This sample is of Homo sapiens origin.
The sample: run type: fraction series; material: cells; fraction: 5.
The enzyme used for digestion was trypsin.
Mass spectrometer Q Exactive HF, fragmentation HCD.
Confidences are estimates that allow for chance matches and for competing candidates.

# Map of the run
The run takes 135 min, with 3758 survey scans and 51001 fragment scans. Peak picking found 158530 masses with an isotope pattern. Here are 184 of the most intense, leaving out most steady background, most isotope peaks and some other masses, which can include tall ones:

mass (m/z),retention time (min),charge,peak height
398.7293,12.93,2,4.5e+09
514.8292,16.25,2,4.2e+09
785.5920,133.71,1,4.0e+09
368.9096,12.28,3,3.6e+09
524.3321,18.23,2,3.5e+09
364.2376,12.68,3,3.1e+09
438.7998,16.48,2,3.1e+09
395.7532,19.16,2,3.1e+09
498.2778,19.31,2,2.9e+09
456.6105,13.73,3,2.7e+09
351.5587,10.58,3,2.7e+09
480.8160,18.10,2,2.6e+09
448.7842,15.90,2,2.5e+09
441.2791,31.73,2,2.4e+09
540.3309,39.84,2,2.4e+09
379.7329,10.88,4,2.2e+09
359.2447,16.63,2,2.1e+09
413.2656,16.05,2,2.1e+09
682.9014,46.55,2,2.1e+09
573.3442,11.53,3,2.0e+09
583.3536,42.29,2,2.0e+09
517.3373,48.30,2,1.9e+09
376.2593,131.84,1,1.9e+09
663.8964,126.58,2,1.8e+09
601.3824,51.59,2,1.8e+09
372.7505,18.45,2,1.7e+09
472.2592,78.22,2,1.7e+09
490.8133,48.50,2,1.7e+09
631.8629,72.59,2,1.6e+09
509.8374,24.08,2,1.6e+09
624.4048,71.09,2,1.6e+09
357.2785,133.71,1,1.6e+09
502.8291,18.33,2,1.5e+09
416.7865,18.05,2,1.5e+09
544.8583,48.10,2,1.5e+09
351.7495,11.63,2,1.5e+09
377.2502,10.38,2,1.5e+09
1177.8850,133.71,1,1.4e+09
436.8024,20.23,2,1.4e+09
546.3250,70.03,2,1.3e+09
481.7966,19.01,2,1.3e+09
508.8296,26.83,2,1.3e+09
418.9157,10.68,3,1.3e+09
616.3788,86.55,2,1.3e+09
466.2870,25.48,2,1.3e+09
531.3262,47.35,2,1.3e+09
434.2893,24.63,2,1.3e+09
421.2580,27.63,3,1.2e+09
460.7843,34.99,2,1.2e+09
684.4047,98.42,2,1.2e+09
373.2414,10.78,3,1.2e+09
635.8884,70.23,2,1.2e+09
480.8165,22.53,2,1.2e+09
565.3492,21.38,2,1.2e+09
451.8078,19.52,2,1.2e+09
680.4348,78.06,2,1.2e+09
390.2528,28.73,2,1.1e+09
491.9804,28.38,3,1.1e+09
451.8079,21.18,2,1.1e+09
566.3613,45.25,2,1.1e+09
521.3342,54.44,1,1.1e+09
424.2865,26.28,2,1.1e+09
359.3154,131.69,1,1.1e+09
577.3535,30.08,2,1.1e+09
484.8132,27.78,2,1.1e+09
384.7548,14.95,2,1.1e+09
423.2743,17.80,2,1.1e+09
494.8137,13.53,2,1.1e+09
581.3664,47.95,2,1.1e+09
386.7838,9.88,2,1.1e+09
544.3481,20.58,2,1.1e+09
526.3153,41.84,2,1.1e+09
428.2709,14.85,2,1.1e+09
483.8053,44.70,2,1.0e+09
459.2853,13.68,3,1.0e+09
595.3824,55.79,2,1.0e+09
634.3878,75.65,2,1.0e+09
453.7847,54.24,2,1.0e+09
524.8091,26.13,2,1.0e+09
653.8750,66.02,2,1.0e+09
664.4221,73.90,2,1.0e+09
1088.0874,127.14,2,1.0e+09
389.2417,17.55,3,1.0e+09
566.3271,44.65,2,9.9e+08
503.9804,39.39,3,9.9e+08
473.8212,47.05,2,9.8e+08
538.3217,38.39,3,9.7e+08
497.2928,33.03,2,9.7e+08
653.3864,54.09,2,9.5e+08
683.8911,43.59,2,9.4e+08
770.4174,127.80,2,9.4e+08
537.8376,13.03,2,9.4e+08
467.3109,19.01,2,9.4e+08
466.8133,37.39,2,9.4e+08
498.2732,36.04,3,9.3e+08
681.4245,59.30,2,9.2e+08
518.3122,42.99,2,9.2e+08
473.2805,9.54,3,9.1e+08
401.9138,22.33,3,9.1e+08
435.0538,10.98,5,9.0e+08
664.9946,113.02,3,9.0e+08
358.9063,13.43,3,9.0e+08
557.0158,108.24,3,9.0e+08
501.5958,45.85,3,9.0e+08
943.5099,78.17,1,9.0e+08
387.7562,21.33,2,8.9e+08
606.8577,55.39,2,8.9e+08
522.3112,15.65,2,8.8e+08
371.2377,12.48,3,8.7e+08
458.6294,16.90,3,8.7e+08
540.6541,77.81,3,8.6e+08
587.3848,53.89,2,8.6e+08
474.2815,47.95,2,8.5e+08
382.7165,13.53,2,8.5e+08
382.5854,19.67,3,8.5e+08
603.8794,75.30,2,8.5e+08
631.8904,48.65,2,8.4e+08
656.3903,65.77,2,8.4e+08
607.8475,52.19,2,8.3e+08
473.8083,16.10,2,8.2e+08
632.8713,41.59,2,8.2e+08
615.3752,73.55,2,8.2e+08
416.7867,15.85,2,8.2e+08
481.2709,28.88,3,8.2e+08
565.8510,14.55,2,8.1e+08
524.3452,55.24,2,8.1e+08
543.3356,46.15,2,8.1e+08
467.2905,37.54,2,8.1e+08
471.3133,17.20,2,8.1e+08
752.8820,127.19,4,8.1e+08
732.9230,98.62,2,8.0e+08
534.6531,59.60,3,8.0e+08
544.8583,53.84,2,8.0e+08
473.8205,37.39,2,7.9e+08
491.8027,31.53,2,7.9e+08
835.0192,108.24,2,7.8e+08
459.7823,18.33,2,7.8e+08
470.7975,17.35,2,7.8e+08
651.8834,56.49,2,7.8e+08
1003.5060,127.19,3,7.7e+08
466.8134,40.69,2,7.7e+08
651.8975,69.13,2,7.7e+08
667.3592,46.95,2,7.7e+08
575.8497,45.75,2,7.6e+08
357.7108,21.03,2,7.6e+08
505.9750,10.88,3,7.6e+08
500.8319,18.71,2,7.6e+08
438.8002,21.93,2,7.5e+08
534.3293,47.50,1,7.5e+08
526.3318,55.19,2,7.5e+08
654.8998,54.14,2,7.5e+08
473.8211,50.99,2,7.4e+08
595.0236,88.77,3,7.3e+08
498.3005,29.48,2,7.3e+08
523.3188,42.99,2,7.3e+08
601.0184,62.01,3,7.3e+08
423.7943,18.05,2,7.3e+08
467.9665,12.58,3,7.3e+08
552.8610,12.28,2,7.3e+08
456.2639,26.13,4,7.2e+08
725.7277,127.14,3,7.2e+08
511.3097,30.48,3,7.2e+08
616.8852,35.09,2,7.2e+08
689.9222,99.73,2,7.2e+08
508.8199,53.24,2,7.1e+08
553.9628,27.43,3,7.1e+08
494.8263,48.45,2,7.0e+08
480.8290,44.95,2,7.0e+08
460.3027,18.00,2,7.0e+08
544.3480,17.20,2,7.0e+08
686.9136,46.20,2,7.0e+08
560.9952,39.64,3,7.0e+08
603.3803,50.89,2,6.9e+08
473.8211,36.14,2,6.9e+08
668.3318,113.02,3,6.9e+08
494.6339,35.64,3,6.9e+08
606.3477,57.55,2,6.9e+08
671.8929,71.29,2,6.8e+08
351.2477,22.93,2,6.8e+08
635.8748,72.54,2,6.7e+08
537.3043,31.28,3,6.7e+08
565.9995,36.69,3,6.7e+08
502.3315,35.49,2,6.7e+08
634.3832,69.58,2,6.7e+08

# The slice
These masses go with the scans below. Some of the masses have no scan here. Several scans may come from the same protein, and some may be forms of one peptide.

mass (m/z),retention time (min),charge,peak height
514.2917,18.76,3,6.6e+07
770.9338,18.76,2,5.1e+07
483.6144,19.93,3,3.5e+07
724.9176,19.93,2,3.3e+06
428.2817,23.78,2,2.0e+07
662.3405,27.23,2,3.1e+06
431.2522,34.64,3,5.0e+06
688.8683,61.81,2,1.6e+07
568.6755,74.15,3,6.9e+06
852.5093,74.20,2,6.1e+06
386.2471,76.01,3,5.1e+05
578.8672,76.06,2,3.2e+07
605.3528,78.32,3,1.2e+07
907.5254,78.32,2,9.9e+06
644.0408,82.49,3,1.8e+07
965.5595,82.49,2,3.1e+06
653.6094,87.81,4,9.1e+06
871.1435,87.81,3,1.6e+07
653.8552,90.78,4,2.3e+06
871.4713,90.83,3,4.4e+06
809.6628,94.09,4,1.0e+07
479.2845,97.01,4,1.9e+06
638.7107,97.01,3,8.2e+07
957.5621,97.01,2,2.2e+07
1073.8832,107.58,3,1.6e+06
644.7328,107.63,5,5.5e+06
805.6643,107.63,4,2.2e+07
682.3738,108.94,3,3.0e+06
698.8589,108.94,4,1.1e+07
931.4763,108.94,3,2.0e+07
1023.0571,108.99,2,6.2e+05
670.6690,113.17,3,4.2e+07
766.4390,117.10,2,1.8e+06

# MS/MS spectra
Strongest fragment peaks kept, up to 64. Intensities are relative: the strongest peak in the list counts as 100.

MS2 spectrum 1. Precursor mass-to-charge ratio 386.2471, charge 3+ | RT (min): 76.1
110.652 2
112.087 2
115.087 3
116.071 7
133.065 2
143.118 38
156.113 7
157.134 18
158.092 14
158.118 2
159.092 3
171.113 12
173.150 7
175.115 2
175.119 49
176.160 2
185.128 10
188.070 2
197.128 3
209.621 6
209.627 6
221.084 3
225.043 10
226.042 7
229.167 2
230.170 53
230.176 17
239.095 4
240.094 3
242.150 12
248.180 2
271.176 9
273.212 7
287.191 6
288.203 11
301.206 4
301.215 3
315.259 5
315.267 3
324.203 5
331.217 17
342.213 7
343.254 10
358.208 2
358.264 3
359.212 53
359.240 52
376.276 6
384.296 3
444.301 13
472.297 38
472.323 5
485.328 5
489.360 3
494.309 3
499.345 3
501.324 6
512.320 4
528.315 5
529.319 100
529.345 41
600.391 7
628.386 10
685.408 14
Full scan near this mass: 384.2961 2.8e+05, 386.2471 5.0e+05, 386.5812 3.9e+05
Peak identities: 175.119 [y1]; 288.203 [y2]; 359.240 [y3]; 472.323 [y4]; 529.345 [y5]; 359.212 [b1]; 472.297 [b2]; 529.319 [b3]; 628.386 [b4]; 685.408 [b5]; 158.092 [y1-NH3]; 271.176 [y2-NH3]; 342.213 [y3-NH3]; 512.320 [y5-NH3]; 331.217 [a1]; 444.301 [a2]; 501.324 [a3]; 600.391 [a4]; 143.118 [LG-CO internal]; 157.134 [IA-CO internal]; 171.113 [LG internal]; 185.128 [IA internal]; 242.150 [GIA internal]; 112.087 [R-NH3 immonium]; 230.170 [intact tag]
Proposed peptide: (tmt)-ELGVGIALR
Match confidence: confident, 99%
Protein: Fatty acid-binding protein 5 (FABP5, Q01469)

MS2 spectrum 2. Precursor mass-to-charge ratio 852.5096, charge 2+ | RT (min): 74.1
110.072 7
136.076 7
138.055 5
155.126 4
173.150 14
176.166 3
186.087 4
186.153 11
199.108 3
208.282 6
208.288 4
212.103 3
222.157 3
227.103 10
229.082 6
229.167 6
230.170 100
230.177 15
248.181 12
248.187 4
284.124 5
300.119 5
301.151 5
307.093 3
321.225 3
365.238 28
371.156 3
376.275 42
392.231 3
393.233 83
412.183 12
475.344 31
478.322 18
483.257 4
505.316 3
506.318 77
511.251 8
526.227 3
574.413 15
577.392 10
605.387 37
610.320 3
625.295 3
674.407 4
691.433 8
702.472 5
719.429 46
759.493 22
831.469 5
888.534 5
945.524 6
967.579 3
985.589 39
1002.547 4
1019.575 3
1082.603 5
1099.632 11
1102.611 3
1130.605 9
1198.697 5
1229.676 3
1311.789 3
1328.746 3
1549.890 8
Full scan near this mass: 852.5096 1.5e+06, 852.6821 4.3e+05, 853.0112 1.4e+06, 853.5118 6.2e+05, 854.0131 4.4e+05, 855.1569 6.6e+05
Peak identities: 376.275 [y1]; 475.344 [y2]; 574.413 [y3]; 702.472 [y4]; 759.493 [y5]; 888.534 [y6]; 985.589 [y7]; 1099.632 [y8]; 1198.697 [y9]; 1311.789 [y10]; 393.233 [b1]; 506.318 [b2]; 605.387 [b3]; 719.429 [b4]; 945.524 [b6]; 1002.547 [b7]; 1130.605 [b8]; 1229.676 [b9]; 1328.746 [b10]; 967.579 [y7-H2O]; 1082.603 [y8-NH3]; 365.238 [a1]; 478.322 [a2]; 577.392 [a3]; 691.433 [a4]; 1102.611 [a8]; 186.087 [GQ internal]; 199.108 [PE-CO internal]; 212.103 [NP internal]; 227.103 [PE internal]; 284.124 [PEG internal]; 412.183 [PEGQ internal]; 511.251 [PEGQV internal]; 610.320 [PEGQVV internal]; 136.076 [Y immonium]; 230.170 [intact tag]
Proposed peptide: (tmt)-YLVNPEGQVVK(tmt)
Match confidence: confident, 99%
Protein: Probable glutathione peroxidase 8 (GPX8, Q8TED1)

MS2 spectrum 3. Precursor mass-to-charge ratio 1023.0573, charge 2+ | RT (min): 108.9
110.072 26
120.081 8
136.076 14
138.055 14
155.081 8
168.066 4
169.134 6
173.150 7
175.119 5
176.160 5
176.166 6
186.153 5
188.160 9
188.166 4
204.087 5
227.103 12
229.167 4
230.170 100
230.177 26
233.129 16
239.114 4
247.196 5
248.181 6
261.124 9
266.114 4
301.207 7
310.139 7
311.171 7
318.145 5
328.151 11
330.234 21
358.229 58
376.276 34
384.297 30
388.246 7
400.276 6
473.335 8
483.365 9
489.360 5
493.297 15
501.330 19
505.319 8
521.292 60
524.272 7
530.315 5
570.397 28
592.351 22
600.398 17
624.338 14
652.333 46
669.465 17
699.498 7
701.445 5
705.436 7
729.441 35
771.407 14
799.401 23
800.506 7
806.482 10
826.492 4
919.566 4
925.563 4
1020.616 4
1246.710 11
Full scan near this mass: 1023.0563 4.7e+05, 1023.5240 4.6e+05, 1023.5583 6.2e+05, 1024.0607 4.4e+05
Peak identities: 376.276 [y1]; 505.319 [y2]; 592.351 [y3]; 705.436 [y4]; 806.482 [y5]; 919.566 [y6]; 1020.616 [y7]; 1246.710 [y9]; 358.229 [b1]; 521.292 [b2]; 652.333 [b3]; 799.401 [b4]; 330.234 [a1]; 493.297 [a2]; 624.338 [a3]; 771.407 [a4]; 310.139 [PET-H2O internal]; 328.151 [PET internal]; 120.081 [F immonium]; 136.076 [Y immonium]; 230.170 [intact tag]
Proposed peptide: (tmt)-QYMFPETLTISEK(tmt)
Match confidence: confident, 99%
Protein: Alpha-1,6-mannosyl-glycoprotein 2-beta-N-acetylglucosaminyltransferase (MGAT2, Q10469)

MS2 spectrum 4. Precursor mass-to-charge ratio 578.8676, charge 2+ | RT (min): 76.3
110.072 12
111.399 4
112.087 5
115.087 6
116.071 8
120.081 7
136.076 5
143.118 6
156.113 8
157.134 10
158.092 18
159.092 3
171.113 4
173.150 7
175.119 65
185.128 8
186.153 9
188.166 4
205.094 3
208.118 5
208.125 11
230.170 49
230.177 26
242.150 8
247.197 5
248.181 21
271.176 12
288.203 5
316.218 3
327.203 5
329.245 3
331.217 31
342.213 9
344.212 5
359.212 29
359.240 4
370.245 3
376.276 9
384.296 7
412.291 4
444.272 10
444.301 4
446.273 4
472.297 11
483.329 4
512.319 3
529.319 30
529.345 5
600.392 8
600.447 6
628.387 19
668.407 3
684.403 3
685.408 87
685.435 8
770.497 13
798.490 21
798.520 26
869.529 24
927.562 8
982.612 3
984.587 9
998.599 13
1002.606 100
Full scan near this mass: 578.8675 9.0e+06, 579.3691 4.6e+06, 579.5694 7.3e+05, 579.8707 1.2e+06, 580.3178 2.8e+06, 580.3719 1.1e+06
Same neutral mass as scan 1, at another charge and at about the same time. Recurring here: scan 1's b2, b3, b4, b5, y1, y2, y3 and y5.
Peak identities: 175.119 [y1]; 288.203 [y2]; 359.240 [y3]; 529.345 [y5]; 685.435 [y7]; 798.520 [y8]; 359.212 [b1]; 472.297 [b2]; 529.319 [b3]; 628.387 [b4]; 685.408 [b5]; 798.490 [b6]; 869.529 [b7]; 982.612 [b8]; 158.092 [y1-NH3]; 271.176 [y2-NH3]; 342.213 [y3-NH3]; 512.319 [y5-NH3]; 668.407 [y7-NH3]; 331.217 [a1]; 444.301 [a2]; 600.392 [a4]; 770.497 [a6]; 143.118 [LG-CO internal]; 157.134 [IA-CO internal]; 171.113 [LG internal]; 185.128 [IA internal]; 242.150 [GIA internal]; 327.203 [LGVG internal]; 112.087 [R-NH3 immonium]; 230.170 [intact tag]
Proposed peptide: (tmt)-ELGVGIALR
Match confidence: confident, 99%
Protein: Fatty acid-binding protein 5 (FABP5, Q01469)

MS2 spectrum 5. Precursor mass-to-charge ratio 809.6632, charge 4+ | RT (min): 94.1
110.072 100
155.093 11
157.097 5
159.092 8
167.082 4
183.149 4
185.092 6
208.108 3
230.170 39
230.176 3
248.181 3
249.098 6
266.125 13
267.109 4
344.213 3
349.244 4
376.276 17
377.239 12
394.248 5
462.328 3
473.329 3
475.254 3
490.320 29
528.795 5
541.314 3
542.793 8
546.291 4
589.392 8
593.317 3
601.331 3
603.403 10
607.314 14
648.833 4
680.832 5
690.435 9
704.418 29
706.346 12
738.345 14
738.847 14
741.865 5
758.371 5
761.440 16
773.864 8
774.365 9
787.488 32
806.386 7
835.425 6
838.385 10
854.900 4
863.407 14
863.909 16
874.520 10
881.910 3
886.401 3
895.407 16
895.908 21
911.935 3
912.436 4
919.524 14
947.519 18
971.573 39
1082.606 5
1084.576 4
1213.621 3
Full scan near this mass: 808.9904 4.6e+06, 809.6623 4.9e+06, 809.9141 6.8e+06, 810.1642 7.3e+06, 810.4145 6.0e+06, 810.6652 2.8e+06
Peak identities: 376.276 [y1]; 603.403 [y3]; 690.435 [y4]; 787.488 [y5]; 394.248 [y5^2]; 874.520 [y6]; 971.573 [y7]; 377.239 [b1]; 490.320 [b2]; 589.392 [b3]; 704.418 [b4]; 761.440 [b5]; 947.519 [b6]; 1084.576 [b7]; 542.793 [b7^2]; 1213.621 [b8]; 607.314 [b8^2]; 680.832 [b9^2]; 738.345 [b10^2]; 773.864 [b11^2]; 838.385 [b12^2]; 895.407 [b13^2]; 1082.606 [y8-NH3]; 541.314 [y8-H2O^2]; 886.401 [b13-H2O^2]; 349.244 [a1]; 462.328 [a2]; 919.524 [a6]; 157.097 [PS-CO internal]; 167.082 [PS-H2O internal]; 185.092 [PS internal]; 249.098 [HE-H2O internal]; 266.125 [HQ internal]; 267.109 [HE internal]; 110.072 [H immonium]; 159.092 [W immonium]; 230.170 [intact tag]; 738.847 [b10^2 13C]; 774.365 [b11^2 13C]; 895.908 [b13^2 13C]
Proposed peptide: (tmt)-FIVDGWHEM(ox)DAENPLHQPSPSLNK(tmt)
Match confidence: confident, 99%
Protein: Hydroxyacyl-coenzyme A dehydrogenase, mitochondrial (HADH, Q16836)

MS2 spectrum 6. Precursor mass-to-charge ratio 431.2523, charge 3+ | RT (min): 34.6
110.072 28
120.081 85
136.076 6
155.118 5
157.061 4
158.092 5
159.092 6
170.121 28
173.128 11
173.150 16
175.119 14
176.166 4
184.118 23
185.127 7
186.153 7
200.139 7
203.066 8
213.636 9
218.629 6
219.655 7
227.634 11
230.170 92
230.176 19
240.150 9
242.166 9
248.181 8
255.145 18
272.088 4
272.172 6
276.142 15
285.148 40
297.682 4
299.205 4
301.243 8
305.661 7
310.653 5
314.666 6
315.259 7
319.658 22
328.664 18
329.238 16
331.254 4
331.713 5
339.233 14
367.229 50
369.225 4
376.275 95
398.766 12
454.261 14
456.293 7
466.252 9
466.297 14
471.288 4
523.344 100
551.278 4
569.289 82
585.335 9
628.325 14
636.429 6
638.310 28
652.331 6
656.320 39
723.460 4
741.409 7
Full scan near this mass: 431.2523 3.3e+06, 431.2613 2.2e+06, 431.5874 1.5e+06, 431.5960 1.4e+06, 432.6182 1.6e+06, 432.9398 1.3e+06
Peak identities: 376.275 [y1]; 523.344 [y2]; 636.429 [y3]; 723.460 [y4]; 367.229 [b1]; 184.118 [b1^2]; 454.261 [b2]; 227.634 [b2^2]; 569.289 [b3]; 285.148 [b3^2]; 656.320 [b4]; 328.664 [b4^2]; 218.629 [b2-H2O^2]; 551.278 [b3-H2O]; 276.142 [b3-H2O^2]; 638.310 [b4-H2O]; 319.658 [b4-H2O^2]; 339.233 [a1]; 628.325 [a4]; 203.066 [SD internal]; 110.072 [H immonium]; 120.081 [F immonium]; 230.170 [intact tag]
Proposed peptide: (tmt)-HSDSLFK(tmt)
Match confidence: confident, 99%
Protein: Syndecan-2 (SDC2, P34741)

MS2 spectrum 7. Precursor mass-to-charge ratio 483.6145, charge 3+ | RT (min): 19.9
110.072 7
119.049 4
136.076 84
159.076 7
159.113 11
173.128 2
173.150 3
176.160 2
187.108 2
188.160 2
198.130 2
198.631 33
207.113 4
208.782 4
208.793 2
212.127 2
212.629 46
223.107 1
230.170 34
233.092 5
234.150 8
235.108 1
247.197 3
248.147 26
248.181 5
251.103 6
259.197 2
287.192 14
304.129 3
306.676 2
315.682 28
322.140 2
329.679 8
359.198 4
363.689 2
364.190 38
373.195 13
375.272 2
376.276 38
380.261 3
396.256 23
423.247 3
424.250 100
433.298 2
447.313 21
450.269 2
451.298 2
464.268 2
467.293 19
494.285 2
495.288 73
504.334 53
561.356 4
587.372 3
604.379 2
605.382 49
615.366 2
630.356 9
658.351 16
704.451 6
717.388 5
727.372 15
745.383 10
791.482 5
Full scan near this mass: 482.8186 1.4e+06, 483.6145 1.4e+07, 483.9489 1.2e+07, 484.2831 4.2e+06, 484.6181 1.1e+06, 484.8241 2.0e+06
Peak identities: 376.276 [y1]; 447.313 [y2]; 504.334 [y3]; 605.382 [y4]; 704.451 [y5]; 791.482 [y6]; 287.192 [b1]; 424.250 [b2]; 212.629 [b2^2]; 495.288 [b3]; 248.147 [b3^2]; 658.351 [b4]; 329.679 [b4^2]; 745.383 [b5]; 373.195 [b5^2]; 587.372 [y4-H2O]; 727.372 [b5-H2O]; 364.190 [b5-H2O^2]; 259.197 [a1]; 396.256 [a2]; 467.293 [a3]; 630.356 [a4]; 717.388 [a5]; 159.076 [TG internal]; 159.113 [SV-CO internal]; 187.108 [SV internal]; 207.113 [AY-CO internal]; 223.107 [YS-CO internal]; 233.092 [YS-H2O internal]; 235.108 [AY internal]; 251.103 [YS internal]; 304.129 [AYS-H2O internal]; 322.140 [AYS internal]; 110.072 [H immonium]; 136.076 [Y immonium]; 230.170 [intact tag]
Proposed peptide: (tmt)-GHAYSVTGAK(tmt)
Match confidence: confident, 99%
Protein: Calpain-1 catalytic subunit (CAPN1, P07384)

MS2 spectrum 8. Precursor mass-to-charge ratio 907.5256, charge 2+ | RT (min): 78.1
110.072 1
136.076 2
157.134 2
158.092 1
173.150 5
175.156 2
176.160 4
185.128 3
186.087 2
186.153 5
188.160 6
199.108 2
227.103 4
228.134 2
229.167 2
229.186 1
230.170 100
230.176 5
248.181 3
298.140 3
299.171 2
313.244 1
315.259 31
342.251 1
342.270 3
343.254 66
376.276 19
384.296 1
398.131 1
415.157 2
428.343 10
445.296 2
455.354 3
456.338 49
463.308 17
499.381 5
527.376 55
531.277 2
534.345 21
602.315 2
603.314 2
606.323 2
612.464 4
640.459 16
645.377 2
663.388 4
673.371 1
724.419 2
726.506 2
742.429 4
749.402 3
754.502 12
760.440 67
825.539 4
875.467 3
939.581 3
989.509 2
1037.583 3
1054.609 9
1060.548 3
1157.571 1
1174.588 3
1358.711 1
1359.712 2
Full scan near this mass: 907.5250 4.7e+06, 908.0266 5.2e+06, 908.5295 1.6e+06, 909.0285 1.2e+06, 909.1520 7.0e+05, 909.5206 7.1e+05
Peak identities: 376.276 [y1]; 463.308 [y2]; 534.345 [y3]; 663.388 [y4]; 760.440 [y5]; 875.467 [y6]; 989.509 [y7]; 1060.548 [y8]; 1174.588 [y9]; 1358.711 [y11]; 343.254 [b1]; 456.338 [b2]; 527.376 [b3]; 640.459 [b4]; 754.502 [b5]; 825.539 [b6]; 939.581 [b7]; 1054.609 [b8]; 445.296 [y2-H2O]; 645.377 [y4-H2O]; 742.429 [y5-H2O]; 1157.571 [y9-NH3]; 1037.583 [b8-NH3]; 315.259 [a1]; 428.343 [a2]; 499.381 [a3]; 612.464 [a4]; 726.506 [a5]; 157.134 [IA-CO internal]; 158.092 [NA-CO internal]; 185.128 [IA internal]; 186.087 [NA internal]; 199.108 [PE-CO internal]; 227.103 [PE internal]; 228.134 [IN internal]; 298.140 [PEA internal]; 299.171 [AIN internal]; 415.157 [NAND internal]; 230.170 [intact tag]; 1359.712 [y11 13C]
Proposed peptide: (tmt)-LIAINANDPEASK(tmt)
Match confidence: confident, 99%
Protein: Inorganic pyrophosphatase 2, mitochondrial (PPA2, Q9H2U2)

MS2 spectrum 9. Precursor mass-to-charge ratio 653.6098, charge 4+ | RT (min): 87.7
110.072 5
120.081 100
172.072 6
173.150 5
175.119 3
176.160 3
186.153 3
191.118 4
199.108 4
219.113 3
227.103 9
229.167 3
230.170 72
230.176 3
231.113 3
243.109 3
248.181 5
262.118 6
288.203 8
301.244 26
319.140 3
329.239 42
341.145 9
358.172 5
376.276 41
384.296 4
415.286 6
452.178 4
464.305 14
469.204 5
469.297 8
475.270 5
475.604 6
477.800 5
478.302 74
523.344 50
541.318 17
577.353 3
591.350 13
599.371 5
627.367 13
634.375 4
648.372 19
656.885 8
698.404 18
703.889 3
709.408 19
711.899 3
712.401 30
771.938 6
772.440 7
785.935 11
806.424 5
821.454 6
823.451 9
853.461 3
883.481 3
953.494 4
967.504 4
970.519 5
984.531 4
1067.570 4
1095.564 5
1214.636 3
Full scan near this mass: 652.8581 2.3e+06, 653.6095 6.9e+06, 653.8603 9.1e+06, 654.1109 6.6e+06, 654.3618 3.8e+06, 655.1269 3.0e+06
Peak identities: 376.276 [y1]; 523.344 [y2]; 709.408 [y4]; 823.451 [y5]; 970.519 [y6]; 329.239 [b1]; 541.318 [b3]; 478.302 [b5^2]; 591.350 [b7^2]; 648.372 [b8^2]; 712.401 [b9^2]; 785.935 [b10^2]; 821.454 [b11^2]; 634.375 [y3-H2O]; 806.424 [y5-NH3]; 953.494 [y6-NH3]; 469.297 [b5-H2O^2]; 703.889 [b9-NH3^2]; 301.244 [a1]; 172.072 [NG internal]; 191.118 [FA-CO internal]; 199.108 [PE-CO internal]; 219.113 [FA internal]; 227.103 [PE internal]; 243.109 [NQ internal]; 262.118 [FN internal]; 319.140 [FNG internal]; 341.145 [PEN internal]; 415.286 [GK(tmt) internal]; 469.204 [PENQ internal]; 627.367 [PDGK(tmt) internal]; 698.404 [K(tmt)PEN internal]; 853.461 [PDGK(tmt)PE internal]; 120.081 [F immonium]; 230.170 [intact tag]
Proposed peptide: (tmt)-VPDGK(tmt)PENQFAFNGEFK(tmt)
Match confidence: confident, 99%
Protein: Inorganic pyrophosphatase 2, mitochondrial (PPA2, Q9H2U2)

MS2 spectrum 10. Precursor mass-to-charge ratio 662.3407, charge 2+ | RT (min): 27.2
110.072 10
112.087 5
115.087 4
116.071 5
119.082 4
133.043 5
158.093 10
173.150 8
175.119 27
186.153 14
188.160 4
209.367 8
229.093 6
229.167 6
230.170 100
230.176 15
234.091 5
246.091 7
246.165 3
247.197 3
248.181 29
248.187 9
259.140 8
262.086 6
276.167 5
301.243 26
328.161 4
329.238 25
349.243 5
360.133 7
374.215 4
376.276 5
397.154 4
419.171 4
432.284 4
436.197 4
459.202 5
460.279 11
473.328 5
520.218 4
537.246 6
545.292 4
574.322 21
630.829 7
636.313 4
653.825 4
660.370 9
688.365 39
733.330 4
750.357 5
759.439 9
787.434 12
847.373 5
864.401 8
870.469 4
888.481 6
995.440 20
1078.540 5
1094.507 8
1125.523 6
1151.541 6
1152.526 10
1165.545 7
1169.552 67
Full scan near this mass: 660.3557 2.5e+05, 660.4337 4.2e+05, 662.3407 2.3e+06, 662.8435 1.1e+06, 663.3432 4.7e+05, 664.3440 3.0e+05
Peak identities: 175.119 [y1]; 276.167 [y2]; 436.197 [y3]; 537.246 [y4]; 636.313 [y5]; 750.357 [y6]; 864.401 [y7]; 995.440 [y8]; 329.238 [b1]; 460.279 [b2]; 574.322 [b3]; 688.365 [b4]; 787.434 [b5]; 888.481 [b6]; 158.093 [y1-NH3]; 259.140 [y2-NH3]; 419.171 [y3-NH3]; 520.218 [y4-NH3]; 733.330 [y6-NH3]; 847.373 [y7-NH3]; 870.469 [b6-H2O]; 301.243 [a1]; 432.284 [a2]; 660.370 [a4]; 759.439 [a5]; 653.825 [prec-NH3^2]; 328.161 [NNV internal]; 360.133 [MNN internal]; 459.202 [MNNV internal]; 112.087 [R-NH3 immonium]; 133.043 [C(cam) immonium]; 230.170 [intact tag]
Proposed peptide: (tmt)-VMNNVTC(cam)TR
Match confidence: confident, 99%
Protein: Fatty acid-binding protein 5 (FABP5, Q01469)

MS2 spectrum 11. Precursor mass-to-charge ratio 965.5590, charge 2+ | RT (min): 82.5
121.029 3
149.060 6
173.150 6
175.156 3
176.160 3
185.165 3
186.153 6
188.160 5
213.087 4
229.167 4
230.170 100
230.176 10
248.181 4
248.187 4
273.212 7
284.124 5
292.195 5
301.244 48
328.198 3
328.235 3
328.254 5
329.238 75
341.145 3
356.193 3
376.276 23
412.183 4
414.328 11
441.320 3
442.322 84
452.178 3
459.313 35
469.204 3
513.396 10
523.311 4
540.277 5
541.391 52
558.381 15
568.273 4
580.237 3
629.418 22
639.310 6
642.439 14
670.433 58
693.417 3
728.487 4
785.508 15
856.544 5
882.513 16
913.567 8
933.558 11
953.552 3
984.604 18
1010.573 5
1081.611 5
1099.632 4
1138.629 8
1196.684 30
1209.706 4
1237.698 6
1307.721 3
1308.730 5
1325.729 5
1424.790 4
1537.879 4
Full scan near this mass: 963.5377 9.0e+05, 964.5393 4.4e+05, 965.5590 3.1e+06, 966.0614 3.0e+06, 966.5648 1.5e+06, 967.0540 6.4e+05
Peak identities: 376.276 [y1]; 523.311 [y2]; 693.417 [y4]; 329.238 [b1]; 442.322 [b2]; 541.391 [b3]; 670.433 [b4]; 882.513 [b6]; 953.552 [b7]; 1010.573 [b8]; 1081.611 [b9]; 1138.629 [b10]; 1237.698 [b11]; 1308.730 [b12]; 459.313 [y2-CH4SO]; 558.381 [y3-CH4SO]; 629.418 [y4-CH4SO]; 728.487 [y5-CH4SO]; 785.508 [y6-CH4SO]; 856.544 [y7-CH4SO]; 913.567 [y8-CH4SO]; 984.604 [y9-CH4SO]; 1099.632 [y10-CH4SO]; 1196.684 [y11-CH4SO]; 1325.729 [y12-CH4SO]; 1424.790 [y13-CH4SO]; 1537.879 [y14-CH4SO]; 301.244 [a1]; 414.328 [a2]; 513.396 [a3]; 642.439 [a4]; 1209.706 [a11]; 933.558 [prec-CH4SO^2]; 213.087 [PD internal]; 284.124 [PDA internal]; 341.145 [PDAG internal]; 412.183 [PDAGA internal]; 469.204 [PDAGAG internal]; 230.170 [intact tag]
Proposed peptide: (tmt)-VLVEPDAGAGVAVM(ox)K(tmt)
Match confidence: confident, 99%
Protein: Enoyl-CoA delta isomerase 1, mitochondrial (ECI1, P42126)

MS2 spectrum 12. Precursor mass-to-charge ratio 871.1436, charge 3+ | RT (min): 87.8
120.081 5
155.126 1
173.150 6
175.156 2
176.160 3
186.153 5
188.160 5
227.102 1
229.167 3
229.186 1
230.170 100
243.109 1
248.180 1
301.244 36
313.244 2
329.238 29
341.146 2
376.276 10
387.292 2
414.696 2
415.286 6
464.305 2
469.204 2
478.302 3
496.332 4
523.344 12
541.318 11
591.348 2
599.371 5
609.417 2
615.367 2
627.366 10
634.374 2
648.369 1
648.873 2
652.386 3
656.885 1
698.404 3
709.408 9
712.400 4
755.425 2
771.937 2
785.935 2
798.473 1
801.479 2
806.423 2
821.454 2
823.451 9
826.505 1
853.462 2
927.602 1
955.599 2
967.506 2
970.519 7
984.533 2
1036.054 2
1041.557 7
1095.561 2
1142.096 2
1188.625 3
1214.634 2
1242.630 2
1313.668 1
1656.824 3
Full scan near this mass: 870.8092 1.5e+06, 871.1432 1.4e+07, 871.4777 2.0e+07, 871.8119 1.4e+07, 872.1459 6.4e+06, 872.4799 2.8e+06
The same neutral mass as scan 9, at another charge and at about the same time. Shared peaks include scan 9's b9^2, b10^2, b11^2, y1, y2, y4, y5 and y6.
Peak identities: 376.276 [y1]; 523.344 [y2]; 652.386 [y3]; 709.408 [y4]; 823.451 [y5]; 970.519 [y6]; 1041.557 [y7]; 1188.625 [y8]; 1656.824 [y12]; 1036.054 [y14^2]; 1142.096 [y16^2]; 329.238 [b1]; 541.318 [b3]; 955.599 [b5]; 478.302 [b5^2]; 591.348 [b7^2]; 648.369 [b8^2]; 712.400 [b9^2]; 785.935 [b10^2]; 821.454 [b11^2]; 634.374 [y3-H2O]; 806.423 [y5-NH3]; 301.244 [a1]; 927.602 [a5]; 227.102 [PE internal]; 243.109 [NQ internal]; 341.146 [PEN internal]; 387.292 [GK(tmt)-CO internal]; 415.286 [GK(tmt) internal]; 469.204 [PENQ internal]; 627.366 [PDGK(tmt) internal]; 698.404 [K(tmt)PEN internal]; 853.462 [PDGK(tmt)PE internal]; 120.081 [F immonium]; 230.170 [intact tag]; 648.873 [b8^2 13C]
Proposed peptide: (tmt)-VPDGK(tmt)PENQFAFNGEFK(tmt)
Match confidence: confident, 99%
Protein: Inorganic pyrophosphatase 2, mitochondrial (PPA2, Q9H2U2)

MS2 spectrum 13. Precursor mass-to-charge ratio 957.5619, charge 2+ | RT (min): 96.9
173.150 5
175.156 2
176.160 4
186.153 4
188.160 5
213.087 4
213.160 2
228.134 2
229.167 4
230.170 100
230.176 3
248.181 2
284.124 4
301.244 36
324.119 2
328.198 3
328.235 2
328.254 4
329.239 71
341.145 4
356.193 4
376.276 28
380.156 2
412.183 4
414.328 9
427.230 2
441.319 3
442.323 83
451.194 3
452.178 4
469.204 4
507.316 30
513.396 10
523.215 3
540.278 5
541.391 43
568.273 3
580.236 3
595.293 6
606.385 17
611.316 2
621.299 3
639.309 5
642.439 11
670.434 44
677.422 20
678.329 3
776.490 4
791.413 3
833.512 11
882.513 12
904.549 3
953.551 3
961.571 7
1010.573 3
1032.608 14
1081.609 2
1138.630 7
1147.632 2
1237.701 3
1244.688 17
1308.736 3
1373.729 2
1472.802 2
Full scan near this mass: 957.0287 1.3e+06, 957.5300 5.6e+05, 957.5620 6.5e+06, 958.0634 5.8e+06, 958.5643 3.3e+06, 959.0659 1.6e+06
Against scan 11, the neutral mass is about 15.99 Da lighter. The peaks in common include that scan's b6, b7, b8, b9, b10, b11, b12 and y1. Shifted by that mass: that scan's y2 to 507.316, y4 to 677.422.
Peak identities: 376.276 [y1]; 507.316 [y2]; 606.385 [y3]; 677.422 [y4]; 776.490 [y5]; 833.512 [y6]; 904.549 [y7]; 961.571 [y8]; 1032.608 [y9]; 1147.632 [y10]; 1244.688 [y11]; 1373.729 [y12]; 1472.802 [y13]; 329.239 [b1]; 442.323 [b2]; 541.391 [b3]; 670.434 [b4]; 882.513 [b6]; 953.551 [b7]; 1010.573 [b8]; 1081.609 [b9]; 1138.630 [b10]; 1237.701 [b11]; 1308.736 [b12]; 301.244 [a1]; 414.328 [a2]; 513.396 [a3]; 642.439 [a4]; 213.087 [PD internal]; 213.160 [LV internal]; 228.134 [AGV internal]; 284.124 [PDA internal]; 341.145 [PDAG internal]; 412.183 [PDAGA internal]; 469.204 [PDAGAG internal]; 230.170 [intact tag]
Proposed peptide: (tmt)-VLVEPDAGAGVAVMK(tmt)
Match confidence: confident, 99%
Protein: Enoyl-CoA delta isomerase 1, mitochondrial (ECI1, P42126)

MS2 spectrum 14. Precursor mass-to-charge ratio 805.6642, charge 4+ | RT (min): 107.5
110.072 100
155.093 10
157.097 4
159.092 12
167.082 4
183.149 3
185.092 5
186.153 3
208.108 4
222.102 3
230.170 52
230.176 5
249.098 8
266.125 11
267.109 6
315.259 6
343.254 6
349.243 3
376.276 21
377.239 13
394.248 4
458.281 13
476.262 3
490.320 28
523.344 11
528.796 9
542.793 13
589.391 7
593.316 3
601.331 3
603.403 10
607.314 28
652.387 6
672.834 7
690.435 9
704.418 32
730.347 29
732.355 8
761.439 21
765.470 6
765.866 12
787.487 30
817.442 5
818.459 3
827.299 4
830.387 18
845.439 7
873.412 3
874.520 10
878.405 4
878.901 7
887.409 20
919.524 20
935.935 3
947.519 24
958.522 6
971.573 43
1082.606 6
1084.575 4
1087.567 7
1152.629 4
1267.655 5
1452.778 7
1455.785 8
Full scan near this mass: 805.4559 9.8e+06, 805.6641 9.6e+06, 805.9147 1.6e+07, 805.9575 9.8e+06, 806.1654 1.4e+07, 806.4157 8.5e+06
Against scan 5, the neutral mass is about 16.00 Da lighter. Recurring here: that scan's b8^2, y1, y3, y4, y5, y5^2, y6 and y7. Shifted by that mass, divided by the ion's charge: scan 5's b9^2 to 672.834, b10^2 to 730.347, b11^2 to 765.866, b12^2 to 830.387, b13^2 to 887.409.
Peak identities: 376.276 [y1]; 603.403 [y3]; 690.435 [y4]; 787.487 [y5]; 394.248 [y5^2]; 874.520 [y6]; 971.573 [y7]; 377.239 [b1]; 490.320 [b2]; 589.391 [b3]; 704.418 [b4]; 761.439 [b5]; 947.519 [b6]; 1084.575 [b7]; 542.793 [b7^2]; 607.314 [b8^2]; 672.834 [b9^2]; 730.347 [b10^2]; 765.866 [b11^2]; 830.387 [b12^2]; 887.409 [b13^2]; 935.935 [b14^2]; 1082.606 [y8-NH3]; 878.405 [b13-H2O^2]; 878.901 [b13-NH3^2]; 349.243 [a1]; 919.524 [a6]; 157.097 [PS-CO internal]; 167.082 [PS-H2O internal]; 185.092 [PS internal]; 249.098 [HE-H2O internal]; 266.125 [HQ internal]; 267.109 [HE internal]; 476.262 [PLHQ internal]; 110.072 [H immonium]; 159.092 [W immonium]; 230.170 [intact tag]
Proposed peptide: (tmt)-FIVDGWHEMDAENPLHQPSPSLNK(tmt)
Match confidence: confident, 99%
Protein: Hydroxyacyl-coenzyme A dehydrogenase, mitochondrial (HADH, Q16836)
Further peaks fit a co-eluting peptide: (tmt)-IDC(cam)NLLEFK(tmt) [z=2] - 458.281 [b2]; 523.344 [y2]; 652.387 [y3]; 732.355 [b4]; 765.470 [y4]; 845.439 [b5]; 958.522 [b6]; 1087.567 [b7]; 1152.629 [y7]; 1267.655 [y8]

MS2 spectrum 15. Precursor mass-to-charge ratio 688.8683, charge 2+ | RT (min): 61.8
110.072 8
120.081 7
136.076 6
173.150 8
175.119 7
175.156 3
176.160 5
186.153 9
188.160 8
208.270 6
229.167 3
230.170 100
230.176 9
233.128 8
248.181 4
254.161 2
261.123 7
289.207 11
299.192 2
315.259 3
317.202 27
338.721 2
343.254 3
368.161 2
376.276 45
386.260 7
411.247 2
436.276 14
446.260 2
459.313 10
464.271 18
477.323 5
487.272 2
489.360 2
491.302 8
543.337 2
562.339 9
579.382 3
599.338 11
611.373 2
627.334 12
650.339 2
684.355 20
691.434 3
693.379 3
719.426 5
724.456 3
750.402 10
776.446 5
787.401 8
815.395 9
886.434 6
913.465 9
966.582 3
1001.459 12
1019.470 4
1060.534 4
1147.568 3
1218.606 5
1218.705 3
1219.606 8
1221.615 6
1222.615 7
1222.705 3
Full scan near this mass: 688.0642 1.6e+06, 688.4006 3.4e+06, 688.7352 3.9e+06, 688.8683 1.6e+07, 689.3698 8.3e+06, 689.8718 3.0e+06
Peak identities: 376.276 [y1]; 491.302 [y2]; 562.339 [y3]; 693.379 [y4]; 750.402 [y5]; 913.465 [y6]; 1060.534 [y7]; 317.202 [b1]; 464.271 [b2]; 627.334 [b3]; 684.355 [b4]; 815.395 [b5]; 886.434 [b6]; 1001.459 [b7]; 446.260 [b2-H2O]; 289.207 [a1]; 436.276 [a2]; 599.338 [a3]; 787.401 [a5]; 368.161 [FYG internal]; 120.081 [F immonium]; 136.076 [Y immonium]; 230.170 [intact tag]
Proposed peptide: (tmt)-SFYGMADK(tmt)
Match confidence: confident, 99%
Protein: Alpha-1,6-mannosyl-glycoprotein 2-beta-N-acetylglucosaminyltransferase (MGAT2, Q10469)

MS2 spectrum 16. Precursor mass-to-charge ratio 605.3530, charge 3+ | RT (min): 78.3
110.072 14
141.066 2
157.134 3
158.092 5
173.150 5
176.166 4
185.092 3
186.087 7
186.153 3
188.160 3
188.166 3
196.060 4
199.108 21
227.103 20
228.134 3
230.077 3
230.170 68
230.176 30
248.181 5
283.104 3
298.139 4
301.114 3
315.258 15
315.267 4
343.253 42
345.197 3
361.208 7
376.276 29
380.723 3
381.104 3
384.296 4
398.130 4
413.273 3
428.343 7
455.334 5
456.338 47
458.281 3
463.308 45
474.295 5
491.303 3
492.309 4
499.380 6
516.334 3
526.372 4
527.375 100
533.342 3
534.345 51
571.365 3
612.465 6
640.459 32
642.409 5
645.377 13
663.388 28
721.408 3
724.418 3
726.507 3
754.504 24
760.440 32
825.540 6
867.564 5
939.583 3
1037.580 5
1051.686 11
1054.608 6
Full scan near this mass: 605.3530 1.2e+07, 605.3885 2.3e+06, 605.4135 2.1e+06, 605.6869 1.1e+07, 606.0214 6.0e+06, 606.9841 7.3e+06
The same neutral mass as scan 8, in a different charge state and at about the same time. Recurring here: scan 8's b6, b7, b8, y1, y2, y3, y4 and y5.
Peak identities: 376.276 [y1]; 463.308 [y2]; 534.345 [y3]; 663.388 [y4]; 760.440 [y5]; 380.723 [y5^2]; 343.253 [b1]; 456.338 [b2]; 527.375 [b3]; 640.459 [b4]; 754.504 [b5]; 825.540 [b6]; 939.583 [b7]; 1054.608 [b8]; 516.334 [y3-H2O]; 645.377 [y4-H2O]; 1037.580 [b8-NH3]; 315.258 [a1]; 428.343 [a2]; 499.380 [a3]; 612.465 [a4]; 726.507 [a5]; 158.092 [NA-CO internal]; 186.087 [NA internal]; 199.108 [PE-CO internal]; 227.103 [PE internal]; 228.134 [IN internal]; 230.077 [ND internal]; 298.139 [PEA internal]; 301.114 [AND internal]; 230.170 [intact tag]
Proposed peptide: (tmt)-LIAINANDPEASK(tmt)
Match confidence: confident, 99%
Protein: Inorganic pyrophosphatase 2, mitochondrial (PPA2, Q9H2U2)

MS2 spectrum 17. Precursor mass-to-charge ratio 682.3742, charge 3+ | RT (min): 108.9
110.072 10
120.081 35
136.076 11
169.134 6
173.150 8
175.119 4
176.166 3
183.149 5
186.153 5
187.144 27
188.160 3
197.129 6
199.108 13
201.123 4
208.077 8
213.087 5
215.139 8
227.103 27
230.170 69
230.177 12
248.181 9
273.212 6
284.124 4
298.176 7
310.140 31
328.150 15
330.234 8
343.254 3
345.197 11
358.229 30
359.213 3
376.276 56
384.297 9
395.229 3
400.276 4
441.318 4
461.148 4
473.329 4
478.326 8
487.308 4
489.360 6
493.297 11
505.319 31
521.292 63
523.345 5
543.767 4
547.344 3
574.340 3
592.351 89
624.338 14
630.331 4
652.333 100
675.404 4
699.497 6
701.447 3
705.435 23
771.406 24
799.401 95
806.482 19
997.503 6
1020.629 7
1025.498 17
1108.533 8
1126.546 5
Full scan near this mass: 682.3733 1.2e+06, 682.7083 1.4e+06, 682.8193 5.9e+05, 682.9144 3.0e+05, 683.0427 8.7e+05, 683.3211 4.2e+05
The same neutral mass as scan 3, at another charge and at about the same time. The peaks in common include scan 3's b2, b3, b4, y1, y2, y3, y4 and y5.
Peak identities: 376.276 [y1]; 505.319 [y2]; 592.351 [y3]; 705.435 [y4]; 806.482 [y5]; 358.229 [b1]; 521.292 [b2]; 652.333 [b3]; 799.401 [b4]; 1025.498 [b6]; 1126.546 [b7]; 487.308 [y2-H2O]; 574.340 [y3-H2O]; 395.229 [y5-NH3^2]; 1108.533 [b7-H2O]; 330.234 [a1]; 493.297 [a2]; 624.338 [a3]; 771.406 [a4]; 997.503 [a6]; 187.144 [TL-CO internal]; 197.129 [TL-H2O internal]; 199.108 [PE-CO internal]; 201.123 [IS internal]; 215.139 [TL internal]; 227.103 [PE internal]; 310.140 [PET-H2O internal]; 328.150 [PET internal]; 120.081 [F immonium]; 136.076 [Y immonium]; 230.170 [intact tag]
Proposed peptide: (tmt)-QYMFPETLTISEK(tmt)
Match confidence: confident, 99%
Protein: Alpha-1,6-mannosyl-glycoprotein 2-beta-N-acetylglucosaminyltransferase (MGAT2, Q10469)

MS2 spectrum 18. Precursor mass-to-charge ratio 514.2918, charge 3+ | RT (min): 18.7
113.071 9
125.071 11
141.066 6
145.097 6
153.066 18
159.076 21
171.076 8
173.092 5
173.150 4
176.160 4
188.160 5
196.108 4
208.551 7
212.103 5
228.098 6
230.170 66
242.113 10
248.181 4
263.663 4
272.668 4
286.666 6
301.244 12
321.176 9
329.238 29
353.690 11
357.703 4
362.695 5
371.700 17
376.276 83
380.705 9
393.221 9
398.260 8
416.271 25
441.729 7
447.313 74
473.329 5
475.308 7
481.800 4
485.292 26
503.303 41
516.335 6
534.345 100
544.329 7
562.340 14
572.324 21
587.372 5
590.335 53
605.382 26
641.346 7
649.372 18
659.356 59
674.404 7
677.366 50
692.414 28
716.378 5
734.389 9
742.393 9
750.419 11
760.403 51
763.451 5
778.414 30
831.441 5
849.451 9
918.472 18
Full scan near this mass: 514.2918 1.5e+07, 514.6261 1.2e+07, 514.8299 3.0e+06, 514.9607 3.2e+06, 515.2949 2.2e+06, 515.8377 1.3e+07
Peak identities: 376.276 [y1]; 447.313 [y2]; 534.345 [y3]; 605.382 [y4]; 692.414 [y5]; 763.451 [y6]; 329.238 [b1]; 416.271 [b2]; 503.303 [b3]; 590.335 [b4]; 677.366 [b5]; 778.414 [b6]; 849.451 [b7]; 516.335 [y3-H2O]; 587.372 [y4-H2O]; 674.404 [y5-H2O]; 398.260 [b2-H2O]; 485.292 [b3-H2O]; 572.324 [b4-H2O]; 659.356 [b5-H2O]; 760.403 [b6-H2O]; 831.441 [b7-H2O]; 918.472 [b8-H2O]; 301.244 [a1]; 475.308 [a3]; 562.340 [a4]; 649.372 [a5]; 750.419 [a6]; 141.066 [AS-H2O internal]; 145.097 [TA-CO internal]; 159.076 [AS internal]; 173.092 [TA internal]; 230.170 [intact tag]
Proposed peptide: (tmt)-VSSSSTASASAK(tmt)
Match confidence: confident, 99%
Protein: Hydroxyacyl-coenzyme A dehydrogenase, mitochondrial (HADH, Q16836)

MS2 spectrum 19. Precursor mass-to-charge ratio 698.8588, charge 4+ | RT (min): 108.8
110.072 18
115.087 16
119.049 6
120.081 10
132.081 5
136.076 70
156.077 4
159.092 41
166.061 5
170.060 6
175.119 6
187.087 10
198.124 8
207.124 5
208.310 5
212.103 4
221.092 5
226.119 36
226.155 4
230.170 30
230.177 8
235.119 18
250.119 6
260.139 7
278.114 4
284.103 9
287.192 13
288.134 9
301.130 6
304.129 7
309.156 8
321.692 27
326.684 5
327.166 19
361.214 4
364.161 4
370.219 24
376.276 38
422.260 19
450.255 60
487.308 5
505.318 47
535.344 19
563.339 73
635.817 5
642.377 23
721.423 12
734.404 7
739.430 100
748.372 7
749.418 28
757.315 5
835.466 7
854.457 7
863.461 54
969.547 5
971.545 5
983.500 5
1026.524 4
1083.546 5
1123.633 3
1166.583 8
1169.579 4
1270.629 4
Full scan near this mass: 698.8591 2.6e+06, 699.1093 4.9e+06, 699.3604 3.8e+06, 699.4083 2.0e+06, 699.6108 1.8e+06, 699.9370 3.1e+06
Peak identities: 376.276 [y1]; 505.318 [y2]; 642.377 [y3]; 321.692 [y3^2]; 739.430 [y4]; 370.219 [y4^2]; 854.457 [y5]; 983.500 [y6]; 1169.579 [y7]; 1270.629 [y8]; 635.817 [y8^2]; 748.372 [y10^2]; 287.192 [b1]; 450.255 [b2]; 563.339 [b3]; 749.418 [b4]; 863.461 [b5]; 1026.524 [b6]; 1083.546 [b7]; 487.308 [y2-H2O]; 721.423 [y4-H2O]; 361.214 [y4-H2O^2]; 1166.583 [b8-H2O]; 422.260 [a2]; 535.344 [a3]; 835.466 [a5]; 198.124 [PQ-CO internal]; 207.124 [PH-CO internal]; 221.092 [YG internal]; 226.119 [PQ internal]; 235.119 [PH internal]; 250.119 [NY-CO internal]; 260.139 [TW-CO internal]; 278.114 [NY internal]; 288.134 [TW internal]; 301.130 [WN internal]; 309.156 [PQT-H2O internal]; 327.166 [PQT internal]; 364.161 [PHE internal]; 757.315 [PQTWED internal]; 110.072 [H immonium]; 136.076 [Y immonium]; 159.092 [W immonium]; 230.170 [intact tag]
Proposed peptide: (tmt)-GYIWNYGTLPQTWEDPHEK(tmt)
Match confidence: confident, 99%
Protein: Inorganic pyrophosphatase 2, mitochondrial (PPA2, Q9H2U2)

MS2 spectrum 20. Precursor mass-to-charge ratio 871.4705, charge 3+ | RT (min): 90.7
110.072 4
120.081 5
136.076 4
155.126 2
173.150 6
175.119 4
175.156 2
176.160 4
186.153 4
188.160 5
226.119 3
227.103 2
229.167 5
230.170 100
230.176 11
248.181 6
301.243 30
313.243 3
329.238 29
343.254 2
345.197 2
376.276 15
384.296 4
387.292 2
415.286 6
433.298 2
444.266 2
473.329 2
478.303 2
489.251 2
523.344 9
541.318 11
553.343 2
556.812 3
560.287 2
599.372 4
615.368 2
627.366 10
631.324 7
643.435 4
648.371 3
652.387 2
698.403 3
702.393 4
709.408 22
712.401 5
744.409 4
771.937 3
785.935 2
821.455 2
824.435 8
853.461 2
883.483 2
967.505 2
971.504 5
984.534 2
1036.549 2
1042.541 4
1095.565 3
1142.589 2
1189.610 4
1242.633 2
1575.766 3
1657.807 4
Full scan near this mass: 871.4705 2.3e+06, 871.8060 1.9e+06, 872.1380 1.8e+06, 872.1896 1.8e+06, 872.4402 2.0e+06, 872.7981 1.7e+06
Compared with scan 9, the neutral mass is about 0.98 Da heavier. Shared peaks include that scan's b5^2, b8^2, b9^2, b10^2, b11^2, y1, y2 and y4. Moved by the same mass: scan 9's y5 to 824.435, y6 to 971.504.
Peak identities: 376.276 [y1]; 523.344 [y2]; 652.387 [y3]; 709.408 [y4]; 824.435 [y5]; 971.504 [y6]; 1042.541 [y7]; 1189.610 [y8]; 1657.807 [y12]; 1036.549 [y14^2]; 1142.589 [y16^2]; 329.238 [b1]; 541.318 [b3]; 478.303 [b5^2]; 648.371 [b8^2]; 712.401 [b9^2]; 785.935 [b10^2]; 821.455 [b11^2]; 301.243 [a1]; 627.366 [PDGK(tmt) internal]; 698.403 [K(tmt)PEN internal]; 853.461 [PDGK(tmt)PE internal]; 120.081 [F immonium]; 230.170 [intact tag]
Proposed peptide: (tmt)-VPDGK(tmt)PENQFAFN(deam)GEFK(tmt)
Match confidence: confident, 99%
Protein: Inorganic pyrophosphatase 2, mitochondrial (PPA2, Q9H2U2)

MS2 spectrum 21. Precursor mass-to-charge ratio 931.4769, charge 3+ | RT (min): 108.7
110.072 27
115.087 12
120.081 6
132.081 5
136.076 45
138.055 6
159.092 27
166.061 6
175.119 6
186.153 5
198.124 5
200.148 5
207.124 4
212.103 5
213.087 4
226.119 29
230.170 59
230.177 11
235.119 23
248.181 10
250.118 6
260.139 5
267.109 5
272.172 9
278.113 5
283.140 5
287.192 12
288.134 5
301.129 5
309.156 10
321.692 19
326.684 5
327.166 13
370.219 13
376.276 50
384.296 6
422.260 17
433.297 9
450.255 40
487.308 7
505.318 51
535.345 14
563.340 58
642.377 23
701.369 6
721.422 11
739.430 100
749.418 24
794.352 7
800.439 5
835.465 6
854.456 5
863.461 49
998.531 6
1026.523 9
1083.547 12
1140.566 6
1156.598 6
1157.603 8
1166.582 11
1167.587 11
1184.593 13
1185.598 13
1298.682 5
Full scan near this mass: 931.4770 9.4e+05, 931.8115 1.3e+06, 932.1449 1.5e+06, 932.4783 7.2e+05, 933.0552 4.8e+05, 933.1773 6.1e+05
Same neutral mass as scan 19, at another charge and at about the same time. Recurring here: scan 19's b7, y1, y2, y3, y3^2, y4, y4^2 and y5.
Peak identities: 376.276 [y1]; 505.318 [y2]; 642.377 [y3]; 321.692 [y3^2]; 739.430 [y4]; 370.219 [y4^2]; 854.456 [y5]; 287.192 [b1]; 450.255 [b2]; 563.340 [b3]; 749.418 [b4]; 863.461 [b5]; 1026.523 [b6]; 1083.547 [b7]; 1184.593 [b8]; 487.308 [y2-H2O]; 721.422 [y4-H2O]; 1166.582 [b8-H2O]; 422.260 [a2]; 535.345 [a3]; 835.465 [a5]; 998.531 [a6]; 1156.598 [a8]; 198.124 [PQ-CO internal]; 207.124 [PH-CO internal]; 213.087 [DP internal]; 226.119 [PQ internal]; 235.119 [PH internal]; 250.118 [NY-CO internal]; 260.139 [TW-CO internal]; 267.109 [HE internal]; 278.113 [NY internal]; 288.134 [TW internal]; 301.129 [WN internal]; 309.156 [PQT-H2O internal]; 327.166 [PQT internal]; 110.072 [H immonium]; 136.076 [Y immonium]; 159.092 [W immonium]; 230.170 [intact tag]; 1157.603 [a8 13C]; 1167.587 [b8-H2O 13C]; 1185.598 [b8 13C]
Proposed peptide: (tmt)-GYIWNYGTLPQTWEDPHEK(tmt)
Match confidence: confident, 99%
Protein: Inorganic pyrophosphatase 2, mitochondrial (PPA2, Q9H2U2)

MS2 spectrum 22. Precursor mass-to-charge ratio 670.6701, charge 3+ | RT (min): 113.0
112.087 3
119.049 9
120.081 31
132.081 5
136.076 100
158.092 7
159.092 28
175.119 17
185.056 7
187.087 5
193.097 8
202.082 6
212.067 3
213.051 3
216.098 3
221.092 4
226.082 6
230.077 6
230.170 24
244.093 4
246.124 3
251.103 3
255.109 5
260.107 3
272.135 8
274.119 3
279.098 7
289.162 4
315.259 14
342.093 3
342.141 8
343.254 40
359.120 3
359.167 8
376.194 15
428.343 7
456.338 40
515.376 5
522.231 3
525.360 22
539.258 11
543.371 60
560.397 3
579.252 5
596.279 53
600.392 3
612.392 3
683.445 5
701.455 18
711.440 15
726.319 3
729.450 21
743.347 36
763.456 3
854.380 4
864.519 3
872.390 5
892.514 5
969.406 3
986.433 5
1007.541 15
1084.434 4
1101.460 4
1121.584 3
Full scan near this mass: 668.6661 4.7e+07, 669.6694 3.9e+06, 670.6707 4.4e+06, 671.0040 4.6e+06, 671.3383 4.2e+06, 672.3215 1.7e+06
Peak identities: no assignments
Proposed peptide: no confident match

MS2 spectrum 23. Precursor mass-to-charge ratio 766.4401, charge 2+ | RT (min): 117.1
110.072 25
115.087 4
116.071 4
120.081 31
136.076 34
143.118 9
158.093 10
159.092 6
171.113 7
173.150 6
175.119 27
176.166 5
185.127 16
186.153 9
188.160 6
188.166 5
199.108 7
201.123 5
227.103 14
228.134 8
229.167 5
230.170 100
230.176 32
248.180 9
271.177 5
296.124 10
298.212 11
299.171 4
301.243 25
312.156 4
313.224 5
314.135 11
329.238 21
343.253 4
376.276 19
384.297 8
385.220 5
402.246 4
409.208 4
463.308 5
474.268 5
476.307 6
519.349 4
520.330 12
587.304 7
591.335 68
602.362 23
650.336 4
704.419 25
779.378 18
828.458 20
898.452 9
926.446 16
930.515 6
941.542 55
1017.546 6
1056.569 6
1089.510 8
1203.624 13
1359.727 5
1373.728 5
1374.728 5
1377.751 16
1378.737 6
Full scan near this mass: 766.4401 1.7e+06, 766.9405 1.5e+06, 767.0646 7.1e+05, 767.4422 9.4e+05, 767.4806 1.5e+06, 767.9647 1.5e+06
Peak identities: 175.119 [y1]; 402.246 [y4]; 602.362 [y6]; 828.458 [y8]; 941.542 [y9]; 1056.569 [y10]; 329.238 [b1]; 476.307 [b2]; 591.335 [b3]; 704.419 [b4]; 930.515 [b6]; 1017.546 [b7]; 158.093 [y1-NH3]; 271.177 [y2-NH3]; 385.220 [y4-NH3]; 301.243 [a1]; 143.118 [LG-CO internal]; 171.113 [LG internal]; 199.108 [PE-CO internal]; 201.123 [SL internal]; 227.103 [PE internal]; 228.134 [LGG internal]; 296.124 [PES-H2O internal]; 314.135 [PES internal]; 120.081 [F immonium]; 230.170 [intact tag]
Proposed peptide: (tmt)-VFDLPESLGGIR
Match confidence: confident, 99%
Protein: Kelch-like protein 9 (KLHL9, Q9P2J3) (or a close relative)

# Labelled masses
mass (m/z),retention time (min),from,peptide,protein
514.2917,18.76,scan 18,(tmt)-VSSSSTASASAK(tmt),HADH
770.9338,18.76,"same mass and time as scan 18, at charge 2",(tmt)-VSSSSTASASAK(tmt),HADH
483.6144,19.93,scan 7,(tmt)-GHAYSVTGAK(tmt),CAPN1
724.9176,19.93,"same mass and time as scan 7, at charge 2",(tmt)-GHAYSVTGAK(tmt),CAPN1
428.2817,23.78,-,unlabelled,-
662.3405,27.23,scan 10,(tmt)-VMNNVTC(cam)TR,FABP5
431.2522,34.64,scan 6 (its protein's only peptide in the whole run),(tmt)-HSDSLFK(tmt),SDC2 (rests on one peptide)
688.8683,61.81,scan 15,(tmt)-SFYGMADK(tmt),MGAT2
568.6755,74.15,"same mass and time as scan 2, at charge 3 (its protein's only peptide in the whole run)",(tmt)-YLVNPEGQVVK(tmt),GPX8 (rests on one peptide)
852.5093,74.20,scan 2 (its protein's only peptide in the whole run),(tmt)-YLVNPEGQVVK(tmt),GPX8 (rests on one peptide)
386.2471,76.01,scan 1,(tmt)-ELGVGIALR,FABP5
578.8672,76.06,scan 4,(tmt)-ELGVGIALR,FABP5
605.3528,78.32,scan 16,(tmt)-LIAINANDPEASK(tmt),PPA2
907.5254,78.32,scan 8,(tmt)-LIAINANDPEASK(tmt),PPA2
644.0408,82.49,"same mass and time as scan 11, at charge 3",(tmt)-VLVEPDAGAGVAVM(ox)K(tmt),ECI1
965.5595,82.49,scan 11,(tmt)-VLVEPDAGAGVAVM(ox)K(tmt),ECI1
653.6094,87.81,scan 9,(tmt)-VPDGK(tmt)PENQFAFNGEFK(tmt),PPA2
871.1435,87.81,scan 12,(tmt)-VPDGK(tmt)PENQFAFNGEFK(tmt),PPA2
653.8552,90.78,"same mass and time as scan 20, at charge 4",(tmt)-VPDGK(tmt)PENQFAFN(deam)GEFK(tmt),PPA2
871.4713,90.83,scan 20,(tmt)-VPDGK(tmt)PENQFAFN(deam)GEFK(tmt),PPA2
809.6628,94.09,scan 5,(tmt)-FIVDGWHEM(ox)DAENPLHQPSPSLNK(tmt),HADH
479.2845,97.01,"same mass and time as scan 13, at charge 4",(tmt)-VLVEPDAGAGVAVMK(tmt),ECI1
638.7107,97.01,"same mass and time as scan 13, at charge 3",(tmt)-VLVEPDAGAGVAVMK(tmt),ECI1
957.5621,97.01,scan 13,(tmt)-VLVEPDAGAGVAVMK(tmt),ECI1
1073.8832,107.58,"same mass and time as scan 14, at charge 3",(tmt)-FIVDGWHEMDAENPLHQPSPSLNK(tmt),HADH
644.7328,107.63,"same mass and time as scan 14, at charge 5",(tmt)-FIVDGWHEMDAENPLHQPSPSLNK(tmt),HADH
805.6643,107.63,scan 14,(tmt)-FIVDGWHEMDAENPLHQPSPSLNK(tmt),HADH
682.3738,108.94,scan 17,(tmt)-QYMFPETLTISEK(tmt),MGAT2
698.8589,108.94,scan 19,(tmt)-GYIWNYGTLPQTWEDPHEK(tmt),PPA2
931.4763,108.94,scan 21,(tmt)-GYIWNYGTLPQTWEDPHEK(tmt),PPA2
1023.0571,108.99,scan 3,(tmt)-QYMFPETLTISEK(tmt),MGAT2
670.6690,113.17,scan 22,unlabelled,-
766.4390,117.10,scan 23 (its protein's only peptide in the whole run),(tmt)-VFDLPESLGGIR,KLHL9 (or a close relative) (rests on one peptide)

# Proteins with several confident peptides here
- Scans 1, 4 and 10: 2 peptides of Fatty acid-binding protein 5 (FABP5, Q01469). These scans cover residues 25-33 and 121-129 of its 135 residues.
- Scans 3, 15 and 17: 2 peptides of Alpha-1,6-mannosyl-glycoprotein 2-beta-N-acetylglucosaminyltransferase (MGAT2, Q10469). These scans cover residues 299-306 and 404-416 of its 447 residues.
- Scans 5, 14 and 18: 2 peptides of Hydroxyacyl-coenzyme A dehydrogenase, mitochondrial (HADH, Q16836). These scans cover residues 12-23 and 272-295 of its 314 residues.
- Scans 8, 9, 12, 16, 19, 20 and 21: 3 peptides of Inorganic pyrophosphatase 2, mitochondrial (PPA2, Q9H2U2). These scans cover residues 137-155, 204-216 and 243-259 of its 334 residues.